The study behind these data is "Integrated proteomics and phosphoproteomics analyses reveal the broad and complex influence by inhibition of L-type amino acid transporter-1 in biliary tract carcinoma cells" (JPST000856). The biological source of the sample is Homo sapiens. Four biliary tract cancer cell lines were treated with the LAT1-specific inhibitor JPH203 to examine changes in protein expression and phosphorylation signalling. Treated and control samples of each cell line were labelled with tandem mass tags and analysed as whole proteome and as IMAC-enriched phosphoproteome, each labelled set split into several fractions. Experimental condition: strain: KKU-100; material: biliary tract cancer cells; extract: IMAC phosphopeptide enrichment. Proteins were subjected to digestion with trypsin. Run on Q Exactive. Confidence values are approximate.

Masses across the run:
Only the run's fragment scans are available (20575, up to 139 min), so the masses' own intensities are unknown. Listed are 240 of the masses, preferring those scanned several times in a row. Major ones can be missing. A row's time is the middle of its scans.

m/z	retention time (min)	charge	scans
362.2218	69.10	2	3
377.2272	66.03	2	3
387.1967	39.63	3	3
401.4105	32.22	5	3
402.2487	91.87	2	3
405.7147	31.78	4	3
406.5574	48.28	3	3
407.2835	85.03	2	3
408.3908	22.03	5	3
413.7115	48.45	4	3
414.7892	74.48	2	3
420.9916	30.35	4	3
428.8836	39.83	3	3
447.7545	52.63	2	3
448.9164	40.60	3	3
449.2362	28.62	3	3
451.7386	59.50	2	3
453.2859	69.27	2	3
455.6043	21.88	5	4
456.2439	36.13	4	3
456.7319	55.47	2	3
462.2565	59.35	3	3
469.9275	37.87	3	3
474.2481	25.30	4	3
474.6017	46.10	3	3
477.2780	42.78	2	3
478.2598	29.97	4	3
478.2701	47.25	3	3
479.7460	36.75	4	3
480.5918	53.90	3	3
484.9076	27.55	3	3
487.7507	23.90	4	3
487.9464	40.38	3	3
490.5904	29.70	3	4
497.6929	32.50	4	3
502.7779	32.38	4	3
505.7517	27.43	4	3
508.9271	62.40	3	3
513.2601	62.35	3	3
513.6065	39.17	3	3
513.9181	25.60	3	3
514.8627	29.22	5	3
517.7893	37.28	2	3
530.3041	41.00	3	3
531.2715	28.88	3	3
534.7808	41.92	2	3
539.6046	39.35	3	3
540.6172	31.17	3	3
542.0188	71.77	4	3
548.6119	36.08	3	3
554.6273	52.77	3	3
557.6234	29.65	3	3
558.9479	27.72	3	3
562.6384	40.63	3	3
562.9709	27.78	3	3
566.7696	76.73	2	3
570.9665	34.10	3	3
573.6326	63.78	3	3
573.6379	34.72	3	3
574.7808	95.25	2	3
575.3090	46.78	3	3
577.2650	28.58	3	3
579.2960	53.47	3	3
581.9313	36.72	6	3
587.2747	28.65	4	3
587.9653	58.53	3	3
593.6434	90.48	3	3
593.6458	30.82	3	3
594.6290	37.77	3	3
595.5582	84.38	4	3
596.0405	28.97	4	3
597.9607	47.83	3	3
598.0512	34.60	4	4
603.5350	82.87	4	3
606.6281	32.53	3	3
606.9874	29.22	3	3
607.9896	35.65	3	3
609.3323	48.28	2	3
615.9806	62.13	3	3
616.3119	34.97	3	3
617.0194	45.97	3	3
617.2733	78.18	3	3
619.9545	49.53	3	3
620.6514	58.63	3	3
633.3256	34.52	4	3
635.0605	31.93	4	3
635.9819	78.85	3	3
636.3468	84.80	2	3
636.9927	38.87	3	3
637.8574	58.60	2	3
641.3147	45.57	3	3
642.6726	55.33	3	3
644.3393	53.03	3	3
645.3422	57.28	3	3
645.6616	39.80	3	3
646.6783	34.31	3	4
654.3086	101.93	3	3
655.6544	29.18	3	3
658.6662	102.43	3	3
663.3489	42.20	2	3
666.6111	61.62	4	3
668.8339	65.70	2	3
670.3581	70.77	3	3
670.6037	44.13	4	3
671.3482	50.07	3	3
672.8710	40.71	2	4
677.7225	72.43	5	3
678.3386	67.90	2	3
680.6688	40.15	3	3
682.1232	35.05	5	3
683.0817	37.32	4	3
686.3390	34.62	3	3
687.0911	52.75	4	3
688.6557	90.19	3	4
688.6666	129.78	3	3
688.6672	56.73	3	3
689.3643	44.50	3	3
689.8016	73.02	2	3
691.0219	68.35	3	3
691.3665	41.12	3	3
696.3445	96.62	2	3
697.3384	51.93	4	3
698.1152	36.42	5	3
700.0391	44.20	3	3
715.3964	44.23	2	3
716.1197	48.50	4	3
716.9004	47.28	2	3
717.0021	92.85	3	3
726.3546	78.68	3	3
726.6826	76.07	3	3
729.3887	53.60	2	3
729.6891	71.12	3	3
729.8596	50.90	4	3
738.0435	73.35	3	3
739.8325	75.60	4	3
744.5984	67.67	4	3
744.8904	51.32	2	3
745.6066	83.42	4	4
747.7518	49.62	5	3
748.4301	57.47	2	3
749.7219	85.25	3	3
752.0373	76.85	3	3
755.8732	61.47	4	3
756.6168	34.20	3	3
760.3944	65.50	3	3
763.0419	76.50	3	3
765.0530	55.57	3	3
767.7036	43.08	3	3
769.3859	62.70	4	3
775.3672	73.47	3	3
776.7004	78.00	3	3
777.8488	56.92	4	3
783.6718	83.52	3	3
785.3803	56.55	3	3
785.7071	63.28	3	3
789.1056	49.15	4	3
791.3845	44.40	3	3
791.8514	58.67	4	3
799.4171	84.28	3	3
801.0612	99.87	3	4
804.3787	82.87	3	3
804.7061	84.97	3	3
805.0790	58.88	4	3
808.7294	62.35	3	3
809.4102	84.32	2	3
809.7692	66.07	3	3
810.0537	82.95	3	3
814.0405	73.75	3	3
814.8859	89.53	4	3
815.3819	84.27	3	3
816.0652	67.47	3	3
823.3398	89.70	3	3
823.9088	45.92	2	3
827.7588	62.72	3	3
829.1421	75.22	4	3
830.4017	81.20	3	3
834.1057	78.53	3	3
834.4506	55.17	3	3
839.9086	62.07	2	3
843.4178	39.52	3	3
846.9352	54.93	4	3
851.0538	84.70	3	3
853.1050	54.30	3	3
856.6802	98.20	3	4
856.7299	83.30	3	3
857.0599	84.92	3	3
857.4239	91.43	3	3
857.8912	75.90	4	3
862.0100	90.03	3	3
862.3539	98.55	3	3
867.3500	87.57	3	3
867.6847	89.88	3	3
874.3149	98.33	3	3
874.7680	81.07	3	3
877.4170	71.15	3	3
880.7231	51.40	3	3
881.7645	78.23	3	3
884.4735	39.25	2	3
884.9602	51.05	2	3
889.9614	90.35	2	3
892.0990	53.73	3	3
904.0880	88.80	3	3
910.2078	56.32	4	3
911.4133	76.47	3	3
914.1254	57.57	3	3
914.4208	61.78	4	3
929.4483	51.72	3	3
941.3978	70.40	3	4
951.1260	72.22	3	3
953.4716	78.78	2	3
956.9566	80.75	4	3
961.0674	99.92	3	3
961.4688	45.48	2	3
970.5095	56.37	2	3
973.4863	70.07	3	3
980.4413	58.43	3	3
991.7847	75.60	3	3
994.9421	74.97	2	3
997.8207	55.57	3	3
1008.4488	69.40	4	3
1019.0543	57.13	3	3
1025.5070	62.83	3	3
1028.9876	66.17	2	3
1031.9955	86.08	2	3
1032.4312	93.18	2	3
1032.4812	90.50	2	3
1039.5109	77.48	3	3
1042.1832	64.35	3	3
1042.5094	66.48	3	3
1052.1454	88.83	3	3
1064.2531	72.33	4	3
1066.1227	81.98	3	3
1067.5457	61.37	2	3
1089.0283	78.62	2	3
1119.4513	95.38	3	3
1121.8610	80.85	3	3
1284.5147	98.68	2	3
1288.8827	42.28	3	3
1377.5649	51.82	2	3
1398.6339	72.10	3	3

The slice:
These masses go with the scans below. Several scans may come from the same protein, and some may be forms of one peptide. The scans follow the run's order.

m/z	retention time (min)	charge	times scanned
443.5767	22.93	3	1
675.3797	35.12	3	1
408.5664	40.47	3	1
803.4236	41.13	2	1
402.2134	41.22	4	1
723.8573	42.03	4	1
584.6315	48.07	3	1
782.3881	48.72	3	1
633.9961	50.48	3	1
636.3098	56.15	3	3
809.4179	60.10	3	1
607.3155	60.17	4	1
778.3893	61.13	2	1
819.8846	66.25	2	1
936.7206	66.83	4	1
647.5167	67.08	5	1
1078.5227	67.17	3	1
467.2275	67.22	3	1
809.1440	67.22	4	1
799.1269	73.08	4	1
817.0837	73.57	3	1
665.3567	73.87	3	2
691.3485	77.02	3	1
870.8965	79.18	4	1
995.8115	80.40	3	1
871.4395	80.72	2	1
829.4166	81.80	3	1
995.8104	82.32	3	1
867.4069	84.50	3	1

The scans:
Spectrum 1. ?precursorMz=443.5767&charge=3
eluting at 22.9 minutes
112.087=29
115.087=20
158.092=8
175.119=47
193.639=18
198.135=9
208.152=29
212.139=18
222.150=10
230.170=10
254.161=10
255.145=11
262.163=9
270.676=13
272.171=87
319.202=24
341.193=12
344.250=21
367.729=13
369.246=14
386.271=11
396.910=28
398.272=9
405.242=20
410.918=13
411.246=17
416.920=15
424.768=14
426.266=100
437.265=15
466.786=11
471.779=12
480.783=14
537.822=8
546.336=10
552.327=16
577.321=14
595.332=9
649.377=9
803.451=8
Ranking: {"(tmt)-RGPPPPRS(ph)R": 0.99}
Peak labels: R-NH3 immonium (112.087); y_1-NH3 (158.092); y_1 (175.119); b_1++ (193.639); b_2++ (222.150); tag ion (230.170); b_3-NH3++ (262.163); b_3++ (270.676); b_4++ (319.202); b_5++ (367.729); b_1 (386.271); prec-H3PO4+++ (410.918); b_2-NH3 (426.266)

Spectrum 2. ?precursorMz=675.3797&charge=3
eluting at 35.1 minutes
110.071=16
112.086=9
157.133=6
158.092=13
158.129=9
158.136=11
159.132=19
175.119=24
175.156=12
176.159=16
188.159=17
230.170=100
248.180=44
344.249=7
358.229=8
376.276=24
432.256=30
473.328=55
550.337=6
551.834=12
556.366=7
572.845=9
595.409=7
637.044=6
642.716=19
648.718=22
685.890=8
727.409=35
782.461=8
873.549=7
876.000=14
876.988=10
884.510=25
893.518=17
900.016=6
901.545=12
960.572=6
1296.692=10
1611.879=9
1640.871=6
Ranking: {"(tmt)-QK(tmt)GESRPET(ph)PK(tmt)": 0.99}
Peak labels: R-NH3 immonium (112.086); tag ion (230.170); b_1 (358.229); y_1 (376.276); y_2 (473.328); y_3-H3PO4 (556.366); b_6++ (572.845); prec-H3PO4+++ (642.716); b_8++ (685.890); b_9-H3PO4++ (727.409); y_5-H3PO4 (782.461); a_4 (873.549); b_4 (901.545)

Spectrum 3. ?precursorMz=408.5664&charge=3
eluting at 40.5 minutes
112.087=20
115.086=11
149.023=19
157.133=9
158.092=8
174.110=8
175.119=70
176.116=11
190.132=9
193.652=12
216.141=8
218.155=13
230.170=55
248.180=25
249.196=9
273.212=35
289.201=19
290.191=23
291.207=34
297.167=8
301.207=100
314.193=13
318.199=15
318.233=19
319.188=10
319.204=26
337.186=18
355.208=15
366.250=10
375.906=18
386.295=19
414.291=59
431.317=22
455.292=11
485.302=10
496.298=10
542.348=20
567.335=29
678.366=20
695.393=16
Ranking: {"(tmt)-AIQAS(ph)IRR": 0.95}
Peak labels: R-NH3 immonium (112.087); y_1-NH3 (158.092); y_1 (175.119); tag ion (230.170); a_1 (273.212); b_1 (301.207); y_2-NH3 (314.193); prec-H3PO4+++ (375.906); a_2 (386.295); b_2 (414.291); b_3 (542.348)

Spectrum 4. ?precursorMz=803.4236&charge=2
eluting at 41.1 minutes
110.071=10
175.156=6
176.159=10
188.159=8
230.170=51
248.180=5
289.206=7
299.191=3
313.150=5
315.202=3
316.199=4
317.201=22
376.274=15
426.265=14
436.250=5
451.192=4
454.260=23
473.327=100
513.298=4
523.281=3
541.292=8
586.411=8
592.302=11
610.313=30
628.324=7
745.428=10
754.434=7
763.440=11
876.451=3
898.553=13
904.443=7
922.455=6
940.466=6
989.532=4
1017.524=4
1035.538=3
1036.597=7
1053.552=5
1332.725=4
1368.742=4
Ranking: {"(tmt)-SHSS(ph)PSQIPK(tmt)": 0.95}
Peak labels: H immonium (110.071); tag ion (230.170); a_1 (289.206); int(PSQ) (313.150); b_1 (317.201); y_1 (376.274); a_2 (426.265); b_2-H2O (436.250); b_2 (454.260); y_2 (473.327); a_3 (513.298); b_3-H2O (523.281); b_3 (541.292); y_3 (586.411); b_4-H3PO4 (610.313); prec-H3PO4++ (754.434); y_6 (898.553); b_7-H3PO4 (922.455); b_8-H3PO4 (1035.538)

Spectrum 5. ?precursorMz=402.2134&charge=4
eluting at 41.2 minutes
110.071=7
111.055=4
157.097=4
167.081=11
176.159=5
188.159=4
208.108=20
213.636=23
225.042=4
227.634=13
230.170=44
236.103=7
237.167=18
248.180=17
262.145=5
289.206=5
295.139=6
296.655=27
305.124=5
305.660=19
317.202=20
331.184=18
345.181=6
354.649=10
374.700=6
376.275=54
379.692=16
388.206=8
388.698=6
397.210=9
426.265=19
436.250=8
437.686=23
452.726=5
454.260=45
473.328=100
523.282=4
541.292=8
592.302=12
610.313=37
Same neutral mass as scan 4, at another charge and at about the same time. The peaks in common include that scan's b_1, b_2, b_3, y_1 and y_2.
Ranking: {"(tmt)-SHSS(ph)PSQIPK(tmt)": 0.80, "(tmt)-SHS(ph)SPSQIPK(tmt)": 0.05}
These differ only in where the modification sits.
Peak labels under the best match: H immonium (110.071); b_2++ (227.634); tag ion (230.170); y_2++ (237.167); b_3-H2O++ (262.145); a_1 (289.206); b_4-H3PO4++ (305.660); b_1 (317.202); b_4++ (354.649); y_1 (376.275); a_2 (426.265); b_2-H2O (436.250); b_6-H2O++ (437.686); b_2 (454.260); y_2 (473.328); b_3-H2O (523.282); b_3 (541.292); b_4-H3PO4 (610.313)

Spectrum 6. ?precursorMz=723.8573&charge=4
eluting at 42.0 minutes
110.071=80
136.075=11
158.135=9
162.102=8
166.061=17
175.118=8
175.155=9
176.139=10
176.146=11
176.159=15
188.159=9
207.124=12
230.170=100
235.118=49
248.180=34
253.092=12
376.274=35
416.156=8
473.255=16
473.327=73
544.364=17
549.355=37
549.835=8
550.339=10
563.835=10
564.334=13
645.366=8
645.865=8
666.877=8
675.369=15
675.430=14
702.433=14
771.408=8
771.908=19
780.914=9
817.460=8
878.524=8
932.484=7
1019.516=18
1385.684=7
Ranking: {"(tmt)-QK(tmt)S(ph)EGGVYHDPHSDDGTAPK(tmt)": 0.99}
Peak labels: H immonium (110.071); Y immonium (136.075); tag ion (230.170); y_1 (376.274); int(YHD) (416.156); y_2 (473.327); y_3 (544.364); b_7-H3PO4++ (563.835); b_7-H3PO4++ isotope (564.334); b_8-H3PO4++ (645.366); b_8-H3PO4++ isotope (645.865); y_5 (702.433); b_10-H3PO4++ (771.408); y_6 (817.460); y_7 (932.484); y_8 (1019.516)

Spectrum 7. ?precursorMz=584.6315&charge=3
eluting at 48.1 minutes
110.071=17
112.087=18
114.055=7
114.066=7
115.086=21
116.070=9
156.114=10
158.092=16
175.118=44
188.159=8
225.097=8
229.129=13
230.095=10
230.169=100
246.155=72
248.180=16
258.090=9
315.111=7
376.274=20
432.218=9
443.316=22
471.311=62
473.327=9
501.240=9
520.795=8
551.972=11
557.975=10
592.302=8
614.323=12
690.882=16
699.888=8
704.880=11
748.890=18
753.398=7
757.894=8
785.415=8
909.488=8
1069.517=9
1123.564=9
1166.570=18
Ranking: {"(ac)-AK(tmt)PC(cam)GVRLS(ph)GEAR": 0.99}
Peak labels: R-NH3 immonium (112.087); b_1 (114.055); y_1-NH3 (158.092); y_1 (175.118); y_2-NH3 (229.129); int(PC(cam)-CO) (230.095); tag ion (230.169); y_2 (246.155); int(PC(cam)) (258.090); int(PC(cam)G) (315.111); y_4 (432.218); a_2 (443.316); b_2 (471.311); y_5-H3PO4 (501.240); b_7++ (520.795); prec-H3PO4+++ (551.972); y_11-H3PO4++ (592.302); y_6-H3PO4 (614.323); b_11-H3PO4++ (704.880); b_5 (785.415)

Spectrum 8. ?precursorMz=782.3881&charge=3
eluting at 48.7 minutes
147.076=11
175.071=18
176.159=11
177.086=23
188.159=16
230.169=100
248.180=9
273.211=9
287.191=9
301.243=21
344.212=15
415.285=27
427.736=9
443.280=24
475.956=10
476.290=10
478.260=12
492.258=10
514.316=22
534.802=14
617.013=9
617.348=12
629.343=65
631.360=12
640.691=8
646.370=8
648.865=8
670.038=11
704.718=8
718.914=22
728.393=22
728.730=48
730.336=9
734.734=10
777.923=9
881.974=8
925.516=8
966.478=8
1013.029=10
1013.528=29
Ranking: {"(tmt)-GGVADS(ph)RELK(tmt)PM(ox)ASGASSA": 0.65, "(tmt)-GGVADSRELK(tmt)PM(ox)ASGAS(ph)SA": 0.10, "(tmt)-GGVADSRELK(tmt)PM(ox)AS(ph)GASSA": 0.10}
These differ only in where the modification sits.
Peak labels under the best match: y_2 (177.086); tag ion (230.169); b_1 (287.191); b_2 (344.212); a_3 (415.285); b_7-H3PO4++ (427.736); b_3 (443.280); b_8-H3PO4++ (492.258); b_4 (514.316); b_5 (629.343); y_9-CH4SO (730.336)

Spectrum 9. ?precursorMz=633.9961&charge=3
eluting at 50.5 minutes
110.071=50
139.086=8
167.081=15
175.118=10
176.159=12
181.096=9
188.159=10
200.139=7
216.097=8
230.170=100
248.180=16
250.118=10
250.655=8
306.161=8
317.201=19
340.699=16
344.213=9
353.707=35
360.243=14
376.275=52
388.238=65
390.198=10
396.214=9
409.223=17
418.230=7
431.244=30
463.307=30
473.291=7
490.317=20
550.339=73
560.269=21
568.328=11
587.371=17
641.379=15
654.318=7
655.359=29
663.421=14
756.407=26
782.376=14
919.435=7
Ranking: {"(tmt)-SAPTS(ph)PTATNISSK(tmt)": 0.70, "(tmt)-SAPT(ph)SPTATNISSK(tmt)": 0.20}
These differ only in where the modification sits.
Peak labels under the best match: tag ion (230.170); b_1 (317.201); a_2 (360.243); y_1 (376.275); b_2 (388.238); y_6-NH3++ (431.244); y_2 (463.307); y_3 (550.339); b_4-H2O (568.328); b_5-H3PO4 (655.359); y_4 (663.421)

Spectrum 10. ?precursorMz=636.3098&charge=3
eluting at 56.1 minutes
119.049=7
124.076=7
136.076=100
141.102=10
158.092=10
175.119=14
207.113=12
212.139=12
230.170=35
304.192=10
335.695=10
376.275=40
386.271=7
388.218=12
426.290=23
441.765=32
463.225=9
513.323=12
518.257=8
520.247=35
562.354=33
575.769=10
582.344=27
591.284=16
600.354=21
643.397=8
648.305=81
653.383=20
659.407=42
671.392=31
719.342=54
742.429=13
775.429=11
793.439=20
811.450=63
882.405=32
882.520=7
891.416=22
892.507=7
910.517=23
Ranking: {"(tmt)-RQSS(ph)SYDDPWK(tmt)": 0.60, "(tmt)-RQS(ph)SSYDDPWK(tmt)": 0.30, "(tmt)-RQSSSY(ph)DDPWK(tmt)": 0.05}
These differ only in where the modification sits.
Peak labels under the best match: Y immonium (136.076); tag ion (230.170); b_4-H3PO4++ (335.695); y_1 (376.275); b_1 (386.271); b_7-H3PO4++ (518.257); y_2 (562.354); b_8-H3PO4++ (575.769); y_9-H3PO4++ (648.305); y_3 (659.407)

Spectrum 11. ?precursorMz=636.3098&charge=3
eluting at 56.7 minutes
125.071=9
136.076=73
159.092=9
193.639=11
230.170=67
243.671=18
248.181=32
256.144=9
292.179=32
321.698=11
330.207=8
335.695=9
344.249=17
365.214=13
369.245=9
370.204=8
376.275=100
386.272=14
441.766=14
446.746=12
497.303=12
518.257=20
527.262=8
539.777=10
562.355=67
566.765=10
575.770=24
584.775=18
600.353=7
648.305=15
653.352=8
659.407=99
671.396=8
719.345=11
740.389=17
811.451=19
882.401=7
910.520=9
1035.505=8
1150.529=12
Ranking: {"(tmt)-RQS(ph)SSYDDPWK(tmt)": 0.90, "(tmt)-RQSS(ph)SYDDPWK(tmt)": 0.05}
These differ only in where the modification sits.
Peak labels under the best match: Y immonium (136.076); W immonium (159.092); b_1++ (193.639); tag ion (230.170); b_3-H3PO4++ (292.179); y_3-NH3++ (321.698); y_3++ (330.207); b_4-H3PO4++ (335.695); y_1 (376.275); b_1 (386.272); b_2-NH3 (497.303); b_7-H3PO4++ (518.257); y_2 (562.355); b_8-H3PO4++ (575.770); y_9-H3PO4++ (648.305); y_3 (659.407); b_7-H3PO4 (1035.505); b_8-H3PO4 (1150.529)

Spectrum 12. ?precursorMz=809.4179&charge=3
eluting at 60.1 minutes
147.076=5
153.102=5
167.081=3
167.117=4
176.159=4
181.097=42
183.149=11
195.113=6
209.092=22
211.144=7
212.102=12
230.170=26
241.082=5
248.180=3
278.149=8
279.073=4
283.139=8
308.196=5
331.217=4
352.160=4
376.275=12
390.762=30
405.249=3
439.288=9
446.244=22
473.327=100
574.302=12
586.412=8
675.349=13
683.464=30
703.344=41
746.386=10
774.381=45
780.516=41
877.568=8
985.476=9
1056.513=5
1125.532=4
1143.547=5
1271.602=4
Ranking: {"(tmt)-TDQEAPNASQPT(ph)PPPLPK(tmt)": 0.99}
Peak labels: int(PP-CO) (167.117); int(PL-CO) (183.149); int(PP) (195.113); int(PL) (211.144); int(PN) (212.102); tag ion (230.170); int(PT(ph)) (279.073); int(APN) (283.139); int(PPL) (308.196); b_1 (331.217); y_1 (376.275); y_5++ (390.762); int(PPPL) (405.249); y_6++ (439.288); b_2 (446.244); y_2 (473.327); b_3 (574.302); y_3 (586.412); a_4 (675.349); y_4 (683.464); b_4 (703.344); a_5 (746.386); b_5 (774.381); y_5 (780.516); y_6 (877.568); b_7 (985.476); b_8 (1056.513); b_9-H2O (1125.532); b_9 (1143.547); b_10 (1271.602)

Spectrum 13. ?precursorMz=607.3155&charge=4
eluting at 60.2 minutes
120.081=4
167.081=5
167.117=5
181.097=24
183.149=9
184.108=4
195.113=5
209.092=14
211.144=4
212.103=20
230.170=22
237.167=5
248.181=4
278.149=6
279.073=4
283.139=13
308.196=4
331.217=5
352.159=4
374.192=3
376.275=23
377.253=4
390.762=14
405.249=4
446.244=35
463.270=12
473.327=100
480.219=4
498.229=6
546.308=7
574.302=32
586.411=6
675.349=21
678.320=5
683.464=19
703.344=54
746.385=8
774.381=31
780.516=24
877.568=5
Same neutral mass as scan 12, in a different charge state and at about the same time. The peaks in common include scan 12's b_5, y_1, y_2, y_3, y_4, y_5, y_5++ and y_6.
Ranking: {"(tmt)-TDQEAPNASQPT(ph)PPPLPK(tmt)": 0.60, "(tmt)-TDQEAPNAS(ph)QPTPPPLPK(tmt)": 0.35}
These differ only in where the modification sits.
Peak labels under the best match: int(PP-CO) (167.117); int(PL-CO) (183.149); int(PN-CO) (184.108); int(PP) (195.113); int(PL) (211.144); int(PN) (212.103); tag ion (230.170); y_2++ (237.167); int(PT(ph)) (279.073); int(APN) (283.139); int(PPL) (308.196); b_1 (331.217); y_1 (376.275); y_5++ (390.762); int(PPPL) (405.249); b_2 (446.244); y_2 (473.327); int(PNASQ) (498.229); a_3 (546.308); b_3 (574.302); y_3 (586.411); a_4 (675.349); y_4 (683.464); b_4 (703.344); a_5 (746.385); b_5 (774.381); y_5 (780.516); y_6 (877.568)

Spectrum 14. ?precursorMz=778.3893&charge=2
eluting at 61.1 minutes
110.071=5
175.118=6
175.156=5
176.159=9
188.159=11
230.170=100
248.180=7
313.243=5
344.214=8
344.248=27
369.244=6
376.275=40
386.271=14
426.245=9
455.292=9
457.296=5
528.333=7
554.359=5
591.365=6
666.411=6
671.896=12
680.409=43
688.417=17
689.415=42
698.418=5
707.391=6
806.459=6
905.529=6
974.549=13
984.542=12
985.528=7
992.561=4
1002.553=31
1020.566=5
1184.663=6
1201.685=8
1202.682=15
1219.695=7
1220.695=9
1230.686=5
Ranking: {"(tmt)-RS(ph)VVS(ph)FDK(tmt)": 0.99}
Peak labels: tag ion (230.170); y_1 (376.275); b_1 (386.271); b_2-H3PO4 (455.292); b_3-H3PO4 (554.359); y_4-H3PO4 (707.391); y_5-H3PO4 (806.459); y_6-H3PO4 (905.529)

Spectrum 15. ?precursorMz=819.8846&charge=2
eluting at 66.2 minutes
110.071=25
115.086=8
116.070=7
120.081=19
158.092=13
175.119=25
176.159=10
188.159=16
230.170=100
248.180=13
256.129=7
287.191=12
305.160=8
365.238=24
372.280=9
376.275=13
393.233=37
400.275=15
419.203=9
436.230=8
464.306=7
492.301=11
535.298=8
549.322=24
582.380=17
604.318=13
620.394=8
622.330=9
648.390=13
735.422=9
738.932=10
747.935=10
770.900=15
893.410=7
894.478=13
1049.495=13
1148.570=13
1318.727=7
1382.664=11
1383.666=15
Ranking: {"(tmt)-YVGVSS(ph)DSVGGFR": 0.45, "(tmt)-YVGVSSDS(ph)VGGFR": 0.40}
These differ only in where the modification sits.
Peak labels under the best match: F immonium (120.081); y_1-NH3 (158.092); y_1 (175.119); tag ion (230.170); y_2-NH3 (305.160); a_1 (365.238); b_1 (393.233); y_4-NH3 (419.203); y_4 (436.230); a_2 (464.306); b_2 (492.301); y_5 (535.298); b_3 (549.322); y_6-H2O (604.318); a_4 (620.394); y_6 (622.330); b_4 (648.390); b_5 (735.422); prec-H3PO4++ (770.900); y_9-H3PO4 (893.410); y_11-H3PO4 (1049.495); y_12-H3PO4 (1148.570)

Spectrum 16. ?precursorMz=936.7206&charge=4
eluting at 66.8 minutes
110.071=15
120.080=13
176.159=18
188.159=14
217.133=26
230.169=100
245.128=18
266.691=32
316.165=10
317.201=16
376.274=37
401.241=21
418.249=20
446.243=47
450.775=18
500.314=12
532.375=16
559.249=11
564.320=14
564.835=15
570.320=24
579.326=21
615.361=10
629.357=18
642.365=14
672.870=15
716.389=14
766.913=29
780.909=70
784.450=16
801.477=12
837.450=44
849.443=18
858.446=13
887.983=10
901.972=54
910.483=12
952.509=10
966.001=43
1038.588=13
Ranking: {"(tmt)-SEPVK(tmt)EESSELEQPFAQDTS(ph)SVGPDRK(tmt)": 0.35, "(tmt)-SEPVK(tmt)EESSELEQPFAQDT(ph)SSVGPDRK(tmt)": 0.30, "(tmt)-SEPVK(tmt)EESSELEQPFAQDTSS(ph)VGPDRK(tmt)": 0.30}
These differ only in where the modification sits.
Peak labels under the best match: F immonium (120.080); int(PF-CO) (217.133); tag ion (230.169); int(PF) (245.128); y_2++ (266.691); int(PFA) (316.165); b_1 (317.201); y_1 (376.274); y_5++ (401.241); a_2 (418.249); b_2 (446.243); y_6++ (450.775); b_5++ (500.314); y_2 (532.375); int(PFAQD) (559.249); b_6++ (564.835); y_9-H3PO4++ (579.326); b_7++ (629.357); b_4 (642.365); b_8++ (672.870); b_9++ (716.389); b_10++ (780.909); y_5-NH3 (784.450); y_5 (801.477); b_11++ (837.450); y_14-H3PO4++ (858.446); b_12++ (901.972); b_13++ (966.001)

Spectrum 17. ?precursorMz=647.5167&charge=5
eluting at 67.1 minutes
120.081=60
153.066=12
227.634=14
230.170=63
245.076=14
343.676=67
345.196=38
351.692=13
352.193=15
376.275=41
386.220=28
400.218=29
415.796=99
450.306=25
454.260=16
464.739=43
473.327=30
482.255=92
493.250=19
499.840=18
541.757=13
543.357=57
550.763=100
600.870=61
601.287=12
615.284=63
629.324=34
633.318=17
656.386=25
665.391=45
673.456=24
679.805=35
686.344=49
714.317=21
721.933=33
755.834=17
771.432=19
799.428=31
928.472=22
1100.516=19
Ranking: {"(tmt)-DHFGLEGDEESTM(ox)LEDSVS(ph)PK(tmt)K(tmt)": 0.99}
Peak labels: F immonium (120.081); tag ion (230.170); int(DE) (245.076); b_4++ (343.676); b_1 (345.196); y_1 (376.275); b_5++ (400.218); y_3++ (415.796); y_4-H3PO4++ (450.306); a_2 (454.260); b_6++ (464.739); b_2 (482.255); b_7++ (493.250); y_5-H3PO4++ (499.840); b_8-H2O++ (541.757); y_6-H3PO4++ (543.357); b_8++ (550.763); y_7-H3PO4++ (600.870); b_9++ (615.284); b_3 (629.324); y_8-H3PO4++ (665.391); b_10++ (679.805); b_4 (686.344); b_11-H2O++ (714.317); y_9-H3PO4++ (721.933); a_5 (771.432); b_5 (799.428); b_6 (928.472); b_8 (1100.516)

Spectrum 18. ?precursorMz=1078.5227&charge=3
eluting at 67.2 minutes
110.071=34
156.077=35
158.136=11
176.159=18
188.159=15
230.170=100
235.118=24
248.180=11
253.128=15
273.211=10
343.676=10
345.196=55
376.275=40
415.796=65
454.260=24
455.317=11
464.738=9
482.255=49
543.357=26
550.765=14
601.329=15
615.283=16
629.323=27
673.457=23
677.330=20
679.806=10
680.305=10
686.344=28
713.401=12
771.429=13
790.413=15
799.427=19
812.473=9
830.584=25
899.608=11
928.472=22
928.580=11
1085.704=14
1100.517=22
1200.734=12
The same neutral mass as scan 17, at another charge and at about the same time. The peaks in common include that scan's b_6, b_6++, b_8, b_8++, b_9++, b_10++, y_1 and y_3++.
Ranking: {"(tmt)-DHFGLEGDEESTM(ox)LEDSVS(ph)PK(tmt)K(tmt)": 0.95}
Peak labels: H immonium (110.071); tag ion (230.170); b_4++ (343.676); b_1 (345.196); y_1 (376.275); y_3++ (415.796); a_2 (454.260); int(PK(tmt)) (455.317); b_6++ (464.738); b_2 (482.255); y_6-H3PO4++ (543.357); b_8++ (550.765); a_3 (601.329); b_9++ (615.283); b_3 (629.323); b_10++ (679.806); b_10++ isotope (680.305); b_4 (686.344); a_5 (771.429); b_5 (799.427); y_3 (830.584); y_4-H3PO4 (899.608); b_6 (928.472); y_6-H3PO4 (1085.704); b_8 (1100.517); y_7-H3PO4 (1200.734)

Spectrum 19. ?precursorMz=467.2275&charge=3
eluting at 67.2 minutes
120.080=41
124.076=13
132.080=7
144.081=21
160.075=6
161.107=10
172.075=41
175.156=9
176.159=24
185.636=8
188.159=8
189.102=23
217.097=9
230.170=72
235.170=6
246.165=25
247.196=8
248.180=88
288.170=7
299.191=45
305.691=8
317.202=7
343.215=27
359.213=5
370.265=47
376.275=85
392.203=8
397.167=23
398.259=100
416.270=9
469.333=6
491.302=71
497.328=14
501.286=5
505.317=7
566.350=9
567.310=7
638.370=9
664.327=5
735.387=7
Ranking: {"(tmt)-S(ph)VVS(ph)FDK(tmt)": 0.99}
Peak labels: F immonium (120.080); tag ion (230.170); y_1 (376.275); b_1 (397.167); b_2-H3PO4 (398.259); y_2 (491.302); b_3-H3PO4 (497.328); a_3 (567.310); y_3 (638.370); b_4-H3PO4 (664.327)

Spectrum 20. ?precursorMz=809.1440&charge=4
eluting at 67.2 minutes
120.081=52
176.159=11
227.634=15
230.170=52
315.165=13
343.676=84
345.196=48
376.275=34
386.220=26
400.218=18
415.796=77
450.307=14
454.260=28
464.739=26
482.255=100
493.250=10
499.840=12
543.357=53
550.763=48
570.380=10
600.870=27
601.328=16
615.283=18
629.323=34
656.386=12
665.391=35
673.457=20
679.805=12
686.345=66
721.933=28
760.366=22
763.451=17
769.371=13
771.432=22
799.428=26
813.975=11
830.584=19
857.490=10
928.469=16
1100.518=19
Same neutral mass as scan 17, in a different charge state and at about the same time. The peaks in common include that scan's b_6++, b_7++, b_8, b_8++, b_9++, b_10++, y_1 and y_3++.
Ranking: {"(tmt)-DHFGLEGDEESTM(ox)LEDSVS(ph)PK(tmt)K(tmt)": 0.99}
Peak labels: F immonium (120.081); tag ion (230.170); b_3++ (315.165); b_4++ (343.676); b_1 (345.196); y_1 (376.275); b_5++ (400.218); y_3++ (415.796); y_4-H3PO4++ (450.307); a_2 (454.260); b_6++ (464.739); b_2 (482.255); b_7++ (493.250); y_5-H3PO4++ (499.840); y_6-H3PO4++ (543.357); b_8++ (550.763); y_7-H3PO4++ (600.870); a_3 (601.328); b_9++ (615.283); b_3 (629.323); y_8-H3PO4++ (665.391); b_10++ (679.805); b_4 (686.345); y_9-H3PO4++ (721.933); y_16+++ (769.371); a_5 (771.432); b_5 (799.428); y_3 (830.584); b_6 (928.469); b_8 (1100.518)

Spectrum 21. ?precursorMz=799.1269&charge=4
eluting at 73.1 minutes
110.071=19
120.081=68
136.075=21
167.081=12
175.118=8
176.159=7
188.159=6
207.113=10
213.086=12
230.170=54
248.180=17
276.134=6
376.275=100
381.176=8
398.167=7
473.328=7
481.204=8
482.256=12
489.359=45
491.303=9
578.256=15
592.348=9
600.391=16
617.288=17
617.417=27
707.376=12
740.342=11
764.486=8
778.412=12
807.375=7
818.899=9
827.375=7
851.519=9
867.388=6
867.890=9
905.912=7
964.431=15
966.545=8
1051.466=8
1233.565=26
Ranking: {"(tmt)-HDEESHSLS(ph)PPGENTVMADSFQIK(tmt)": 0.95}
Peak labels: H immonium (110.071); F immonium (120.081); tag ion (230.170); int(FQ) (276.134); y_1 (376.275); int(PPGE) (381.176); int(PGEN) (398.167); b_2 (482.256); y_2 (489.359); y_3-NH3 (600.391); b_9-H3PO4++ (617.288); y_3 (617.417); b_4 (740.342); y_4 (764.486); b_13-H3PO4++ (807.375); b_5 (827.375); y_5 (851.519); b_6 (964.431); y_6 (966.545); b_7 (1051.466); b_9-H3PO4 (1233.565)

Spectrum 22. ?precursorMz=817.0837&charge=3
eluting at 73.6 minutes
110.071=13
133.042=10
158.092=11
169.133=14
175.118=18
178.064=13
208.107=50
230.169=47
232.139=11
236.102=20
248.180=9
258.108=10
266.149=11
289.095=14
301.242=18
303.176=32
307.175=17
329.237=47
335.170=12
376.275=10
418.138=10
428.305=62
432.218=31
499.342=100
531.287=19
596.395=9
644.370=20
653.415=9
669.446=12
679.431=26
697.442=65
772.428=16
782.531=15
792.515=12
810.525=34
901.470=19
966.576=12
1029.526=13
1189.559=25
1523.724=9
Ranking: {"(tmt)-VVAPTISS(ph)PVC(cam)QEQLVEAGR": 0.80, "(tmt)-VVAPTIS(ph)SPVC(cam)QEQLVEAGR": 0.15}
These differ only in where the modification sits.
Peak labels under the best match: C(cam) immonium (133.042); y_1-NH3 (158.092); y_1 (175.118); tag ion (230.169); y_2 (232.139); int(QE) (258.108); y_5++ (266.149); int(C(cam)Q) (289.095); a_1 (301.242); y_3 (303.176); b_1 (329.237); int(C(cam)QE) (418.138); b_2 (428.305); y_4 (432.218); b_3 (499.342); y_5 (531.287); b_4 (596.395); y_6 (644.370); a_5 (669.446); b_5-H2O (679.431); b_5 (697.442); y_7 (772.428); a_6 (782.531); b_6-H2O (792.515); b_6 (810.525); y_8 (901.470); b_8-H3PO4 (966.576); y_9 (1029.526); y_10 (1189.559)

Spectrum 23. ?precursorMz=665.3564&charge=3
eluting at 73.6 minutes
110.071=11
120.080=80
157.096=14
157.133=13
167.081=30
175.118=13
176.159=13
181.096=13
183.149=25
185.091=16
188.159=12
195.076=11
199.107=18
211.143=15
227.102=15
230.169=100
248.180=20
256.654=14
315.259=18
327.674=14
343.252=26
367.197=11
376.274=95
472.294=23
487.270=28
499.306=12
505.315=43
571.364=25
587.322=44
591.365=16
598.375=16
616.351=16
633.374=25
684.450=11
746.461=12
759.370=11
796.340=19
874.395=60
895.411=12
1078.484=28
Ranking: {"(tmt)-IEDGN(deam)DFGVAIQEK(tmt)": 0.98}
Peak labels: F immonium (120.080); int(GV) (157.096); tag ion (230.169); a_1 (315.259); b_1 (343.252); y_1 (376.274); b_2 (472.294); y_2 (505.315); b_3 (587.322); y_3-NH3 (616.351); y_3 (633.374); y_4 (746.461); b_5 (759.370); b_6 (874.395); b_8 (1078.484)

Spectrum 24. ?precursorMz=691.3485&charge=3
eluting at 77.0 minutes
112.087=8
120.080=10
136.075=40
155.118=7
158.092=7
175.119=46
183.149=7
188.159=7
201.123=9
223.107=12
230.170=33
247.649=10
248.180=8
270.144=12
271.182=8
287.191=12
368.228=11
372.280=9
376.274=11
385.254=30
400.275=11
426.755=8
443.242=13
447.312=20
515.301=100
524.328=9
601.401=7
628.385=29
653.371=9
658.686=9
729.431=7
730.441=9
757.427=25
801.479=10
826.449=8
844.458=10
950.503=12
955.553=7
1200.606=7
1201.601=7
Ranking: {"(tmt)-GLDIESYDS(ph)LERPLR": 0.95}
Peak labels: R-NH3 immonium (112.087); Y immonium (136.075); y_1-NH3 (158.092); y_1 (175.119); tag ion (230.170); y_4++ (271.182); b_1 (287.191); y_3-NH3 (368.228); a_2 (372.280); y_3 (385.254); b_2 (400.275); y_7-H3PO4++ (426.755); b_3 (515.301); y_4-NH3 (524.328); b_4 (628.385); y_5-NH3 (653.371); prec-H3PO4+++ (658.686); a_5 (729.431); b_5 (757.427); b_6-H2O (826.449); b_6 (844.458)

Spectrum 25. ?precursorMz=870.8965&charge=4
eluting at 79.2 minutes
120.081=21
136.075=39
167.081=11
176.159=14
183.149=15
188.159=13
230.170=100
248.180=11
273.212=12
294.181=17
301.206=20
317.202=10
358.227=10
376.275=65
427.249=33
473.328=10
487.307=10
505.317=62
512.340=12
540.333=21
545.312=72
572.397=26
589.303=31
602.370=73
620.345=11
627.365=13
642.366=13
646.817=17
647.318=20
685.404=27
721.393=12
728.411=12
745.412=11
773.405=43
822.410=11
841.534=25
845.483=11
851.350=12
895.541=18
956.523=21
Ranking: {"(tmt)-AGS(ph)ISTLDSLDFARYS(ph)DDGNRETDEK(tmt)": 0.40, "(tmt)-AGS(ph)ISTLDS(ph)LDFARYSDDGNRETDEK(tmt)": 0.30, "(tmt)-AGS(ph)ISTLDSLDFARY(ph)SDDGNRETDEK(tmt)": 0.25}
These differ only in where the modification sits.
Peak labels under the best match: F immonium (120.081); Y immonium (136.075); tag ion (230.170); a_1 (273.212); b_1 (301.206); b_2 (358.227); y_1 (376.275); b_3-H3PO4 (427.249); y_2-H2O (487.307); y_2 (505.317); b_4-H3PO4 (540.333); y_8++ (589.303); y_3 (620.345); b_5-H3PO4 (627.365); y_9++ (646.817); y_9++ isotope (647.318); y_4 (721.393); b_6-H3PO4 (728.411); b_8-H3PO4 (956.523)

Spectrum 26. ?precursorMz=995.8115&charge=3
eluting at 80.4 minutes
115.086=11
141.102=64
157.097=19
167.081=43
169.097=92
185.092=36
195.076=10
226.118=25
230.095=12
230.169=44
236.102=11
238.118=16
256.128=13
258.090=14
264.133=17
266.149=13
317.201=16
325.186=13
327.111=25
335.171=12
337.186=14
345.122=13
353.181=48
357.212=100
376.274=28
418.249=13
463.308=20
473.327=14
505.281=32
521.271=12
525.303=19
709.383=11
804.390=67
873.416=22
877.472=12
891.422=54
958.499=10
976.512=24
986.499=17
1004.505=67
Ranking: {"(tmt)-STSPSDSLPC(cam)SLAGSPAPS(ph)PAPSPAPAGL": 0.55, "(tmt)-STSPSDSLPC(cam)SLAGS(ph)PAPSPAPSPAPAGL": 0.30, "(tmt)-STSPSDSLPC(cam)S(ph)LAGSPAPSPAPSPAPAGL": 0.05}
These differ only in where the modification sits.
Peak labels under the best match: int(PAG) (226.118); tag ion (230.169); int(SPA-H2O) (238.118); int(SPA) (256.128); int(PAP) (266.149); b_1 (317.201); int(PC(cam)S-H2O) (327.111); int(PAPA) (337.186); int(PC(cam)S) (345.122); int(SPAP) (353.181); y_4 (357.212); b_2 (418.249); b_3 (505.281); int(PAPSPA) (521.271); y_6 (525.303); y_8 (709.383); b_6 (804.390); b_7-H2O (873.416); y_10 (877.472); b_7 (891.422); a_8 (976.512); b_8-H2O (986.499); b_8 (1004.505)

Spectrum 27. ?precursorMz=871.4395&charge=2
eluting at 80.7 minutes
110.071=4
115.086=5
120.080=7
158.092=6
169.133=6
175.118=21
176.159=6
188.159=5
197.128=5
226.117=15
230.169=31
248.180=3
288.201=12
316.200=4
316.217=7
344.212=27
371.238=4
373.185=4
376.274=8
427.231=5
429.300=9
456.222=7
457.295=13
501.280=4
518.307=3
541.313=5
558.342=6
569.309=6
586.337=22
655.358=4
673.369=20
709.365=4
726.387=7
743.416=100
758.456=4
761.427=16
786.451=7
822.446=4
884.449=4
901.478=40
Ranking: {"(tmt)-NLESIDPQFT(ph)IR": 0.99}
Peak labels: F immonium (120.080); y_1-NH3 (158.092); y_1 (175.118); int(PQ) (226.117); tag ion (230.169); y_2 (288.201); a_1 (316.217); b_1 (344.212); y_3-H3PO4 (371.238); int(PQF) (373.185); a_2 (429.300); b_2 (457.295); y_4-H3PO4 (518.307); a_3 (558.342); b_3-NH3 (569.309); b_3 (586.337); b_4-H2O (655.358); b_4 (673.369); y_6-H3PO4 (743.416); a_5 (758.456); b_5 (786.451); prec-H3PO4++ (822.446); b_6-NH3 (884.449); b_6 (901.478)

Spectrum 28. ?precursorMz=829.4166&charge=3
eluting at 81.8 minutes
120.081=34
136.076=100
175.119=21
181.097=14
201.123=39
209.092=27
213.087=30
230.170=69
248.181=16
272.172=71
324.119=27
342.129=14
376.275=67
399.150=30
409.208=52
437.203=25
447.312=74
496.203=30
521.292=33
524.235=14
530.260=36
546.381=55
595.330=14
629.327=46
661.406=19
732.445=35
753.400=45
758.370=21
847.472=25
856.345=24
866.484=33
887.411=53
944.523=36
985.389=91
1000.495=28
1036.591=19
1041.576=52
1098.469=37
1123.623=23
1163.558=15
Ranking: {"(tmt)-AC(cam)S(ph)VEELYAIPPDADVAK(tmt)": 0.99}
Peak labels: Y immonium (136.076); int(PD) (213.087); tag ion (230.170); y_1 (376.275); int(PDAD) (399.150); y_2 (447.312); int(PPDAD) (496.203); y_8++ (521.292); b_3-H3PO4 (530.260); y_3 (546.381); b_4-H3PO4 (629.327); y_4 (661.406); y_5 (732.445); b_5-H3PO4 (758.370); y_6 (847.472); b_5 (856.345); b_6-H3PO4 (887.411); y_7 (944.523); b_6 (985.389); b_7-H3PO4 (1000.495); y_8 (1041.576); b_7 (1098.469); b_8-H3PO4 (1163.558)

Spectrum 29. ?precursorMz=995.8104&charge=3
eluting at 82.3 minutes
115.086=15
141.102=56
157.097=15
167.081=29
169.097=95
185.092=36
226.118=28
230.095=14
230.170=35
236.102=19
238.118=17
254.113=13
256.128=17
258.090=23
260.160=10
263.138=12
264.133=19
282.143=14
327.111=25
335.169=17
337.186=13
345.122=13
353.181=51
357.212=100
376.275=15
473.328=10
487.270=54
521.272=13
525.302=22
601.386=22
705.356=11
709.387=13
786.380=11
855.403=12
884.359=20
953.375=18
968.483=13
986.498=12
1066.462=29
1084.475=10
Ranking: {"(tmt)-STS(ph)PSDSLPC(cam)SLAGSPAPSPAPSPAPAGL": 0.70, "(tmt)-ST(ph)SPSDSLPC(cam)SLAGSPAPSPAPSPAPAGL": 0.10}
These differ only in where the modification sits.
Peak labels under the best match: int(PAG) (226.118); tag ion (230.170); int(SPA-H2O) (238.118); int(SPA) (256.128); y_3 (260.160); int(PSP-H2O) (264.133); int(PSP) (282.143); int(PC(cam)S-H2O) (327.111); int(PAPA) (337.186); int(PC(cam)S) (345.122); int(SPAP) (353.181); y_4 (357.212); b_3-H3PO4 (487.270); int(PAPSPA) (521.272); y_6 (525.302); y_8 (709.387); b_6-H3PO4 (786.380); b_6 (884.359); b_7-H2O (953.375); b_8-H3PO4 (986.498); b_8-H2O (1066.462); b_8 (1084.475)

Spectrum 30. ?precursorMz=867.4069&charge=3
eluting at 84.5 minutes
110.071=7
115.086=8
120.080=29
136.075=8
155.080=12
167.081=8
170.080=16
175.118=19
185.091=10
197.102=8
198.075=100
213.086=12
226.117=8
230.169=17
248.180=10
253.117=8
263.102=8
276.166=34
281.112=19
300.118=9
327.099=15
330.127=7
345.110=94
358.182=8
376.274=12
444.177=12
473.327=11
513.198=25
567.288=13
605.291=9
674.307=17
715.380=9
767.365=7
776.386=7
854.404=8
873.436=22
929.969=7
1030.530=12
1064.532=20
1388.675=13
Ranking: unknown

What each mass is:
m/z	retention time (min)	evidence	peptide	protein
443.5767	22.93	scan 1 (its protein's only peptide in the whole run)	(tmt)-RGPPPPRS(ph)R	RBMXL2 (rests on one peptide)
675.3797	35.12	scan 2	(tmt)-QK(tmt)GESRPET(ph)PK(tmt)	NIPBL
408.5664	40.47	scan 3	(tmt)-AIQAS(ph)IRR	REPS1
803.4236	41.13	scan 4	(tmt)-SHSS(ph)PSQIPK(tmt)	PEAK1
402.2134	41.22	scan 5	(tmt)-SHSS(ph)PSQIPK(tmt) (site uncertain)	PEAK1
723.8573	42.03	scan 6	(tmt)-QK(tmt)S(ph)EGGVYHDPHSDDGTAPK(tmt)	CDKL5
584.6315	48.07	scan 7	(ac)-AK(tmt)PC(cam)GVRLS(ph)GEAR	PSME2
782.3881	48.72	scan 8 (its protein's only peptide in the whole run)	(tmt)-GGVADS(ph)RELK(tmt)PM(ox)ASGASSA (site uncertain)	SLC44A1 (rests on one peptide)
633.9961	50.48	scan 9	(tmt)-SAPTS(ph)PTATNISSK(tmt) (site uncertain)	PEAK1
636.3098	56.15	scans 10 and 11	(tmt)-RQS(ph)SSYDDPWK(tmt) (site uncertain)	REPS1
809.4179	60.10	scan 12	(tmt)-TDQEAPNASQPT(ph)PPPLPK(tmt)	PEAK1
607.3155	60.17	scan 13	(tmt)-TDQEAPNASQPT(ph)PPPLPK(tmt) (site uncertain)	PEAK1
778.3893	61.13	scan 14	(tmt)-RS(ph)VVS(ph)FDK(tmt)	SAFB
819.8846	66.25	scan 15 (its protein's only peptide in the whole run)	(tmt)-YVGVSS(ph)DSVGGFR (site uncertain)	CLINT1 (rests on one peptide)
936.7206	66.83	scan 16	(tmt)-SEPVK(tmt)EESSELEQPFAQDTS(ph)SVGPDRK(tmt) (site uncertain)	SAFB (or a close relative)
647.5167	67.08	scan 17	(tmt)-DHFGLEGDEESTM(ox)LEDSVS(ph)PK(tmt)K(tmt)	TLN1
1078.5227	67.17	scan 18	(tmt)-DHFGLEGDEESTM(ox)LEDSVS(ph)PK(tmt)K(tmt)	TLN1
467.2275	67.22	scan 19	(tmt)-S(ph)VVS(ph)FDK(tmt)	SAFB
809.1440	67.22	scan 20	(tmt)-DHFGLEGDEESTM(ox)LEDSVS(ph)PK(tmt)K(tmt)	TLN1
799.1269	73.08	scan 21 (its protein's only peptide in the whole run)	(tmt)-HDEESHSLS(ph)PPGENTVMADSFQIK(tmt)	CLMN (rests on one peptide)
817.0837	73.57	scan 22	(tmt)-VVAPTISS(ph)PVC(cam)QEQLVEAGR (site uncertain)	TLN1
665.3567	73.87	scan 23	(tmt)-IEDGN(deam)DFGVAIQEK(tmt)	PSME2
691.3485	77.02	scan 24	(tmt)-GLDIESYDS(ph)LERPLR	PEAK1
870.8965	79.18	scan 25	(tmt)-AGS(ph)ISTLDSLDFARYS(ph)DDGNRETDEK(tmt) (site uncertain)	RELCH
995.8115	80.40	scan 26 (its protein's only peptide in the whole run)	(tmt)-STSPSDSLPC(cam)SLAGSPAPS(ph)PAPSPAPAGL (site uncertain)	KLF16 (rests on one peptide)
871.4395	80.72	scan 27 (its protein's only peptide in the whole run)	(tmt)-NLESIDPQFT(ph)IR	LRCH1 (rests on one peptide)
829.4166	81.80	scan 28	(tmt)-AC(cam)S(ph)VEELYAIPPDADVAK(tmt)	PEAK1
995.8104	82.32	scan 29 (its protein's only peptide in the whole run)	(tmt)-STS(ph)PSDSLPC(cam)SLAGSPAPSPAPSPAPAGL (site uncertain)	KLF16 (rests on one peptide)
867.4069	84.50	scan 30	unknown	-

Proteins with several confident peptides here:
- Scans 3, 10 and 11: 2 peptides of RalBP1-associated Eps domain-containing protein 1 (REPS1, Q96D71). These scans cover residues 270-280 and 747-754 of its 796 residues.
- Scans 4, 5, 9, 12, 13, 24 and 28: 5 peptides of Inactive tyrosine-protein kinase PEAK1 (PEAK1, Q9H792). These scans cover residues 568-581, 790-807, 1033-1042, 1140-1157 and 1209-1223 of its 1746 residues.
- Scans 7 and 23: 2 peptides of Proteasome activator complex subunit 2 (PSME2, Q9UL46). These scans cover residues 2-14 and 132-145 of its 239 residues.
- Scans 14, 16 and 19: 3 peptides of Scaffold attachment factor B1 (SAFB, Q15424). These scans cover residues 227-253 and 600-607 of its 915 residues. 1 of the peptides could also come from a close relative.
- Scans 17, 18, 20 and 22: 2 peptides of Talin-1 (TLN1, Q9Y490). These scans cover residues 407-428 and 722-741 of its 2541 residues.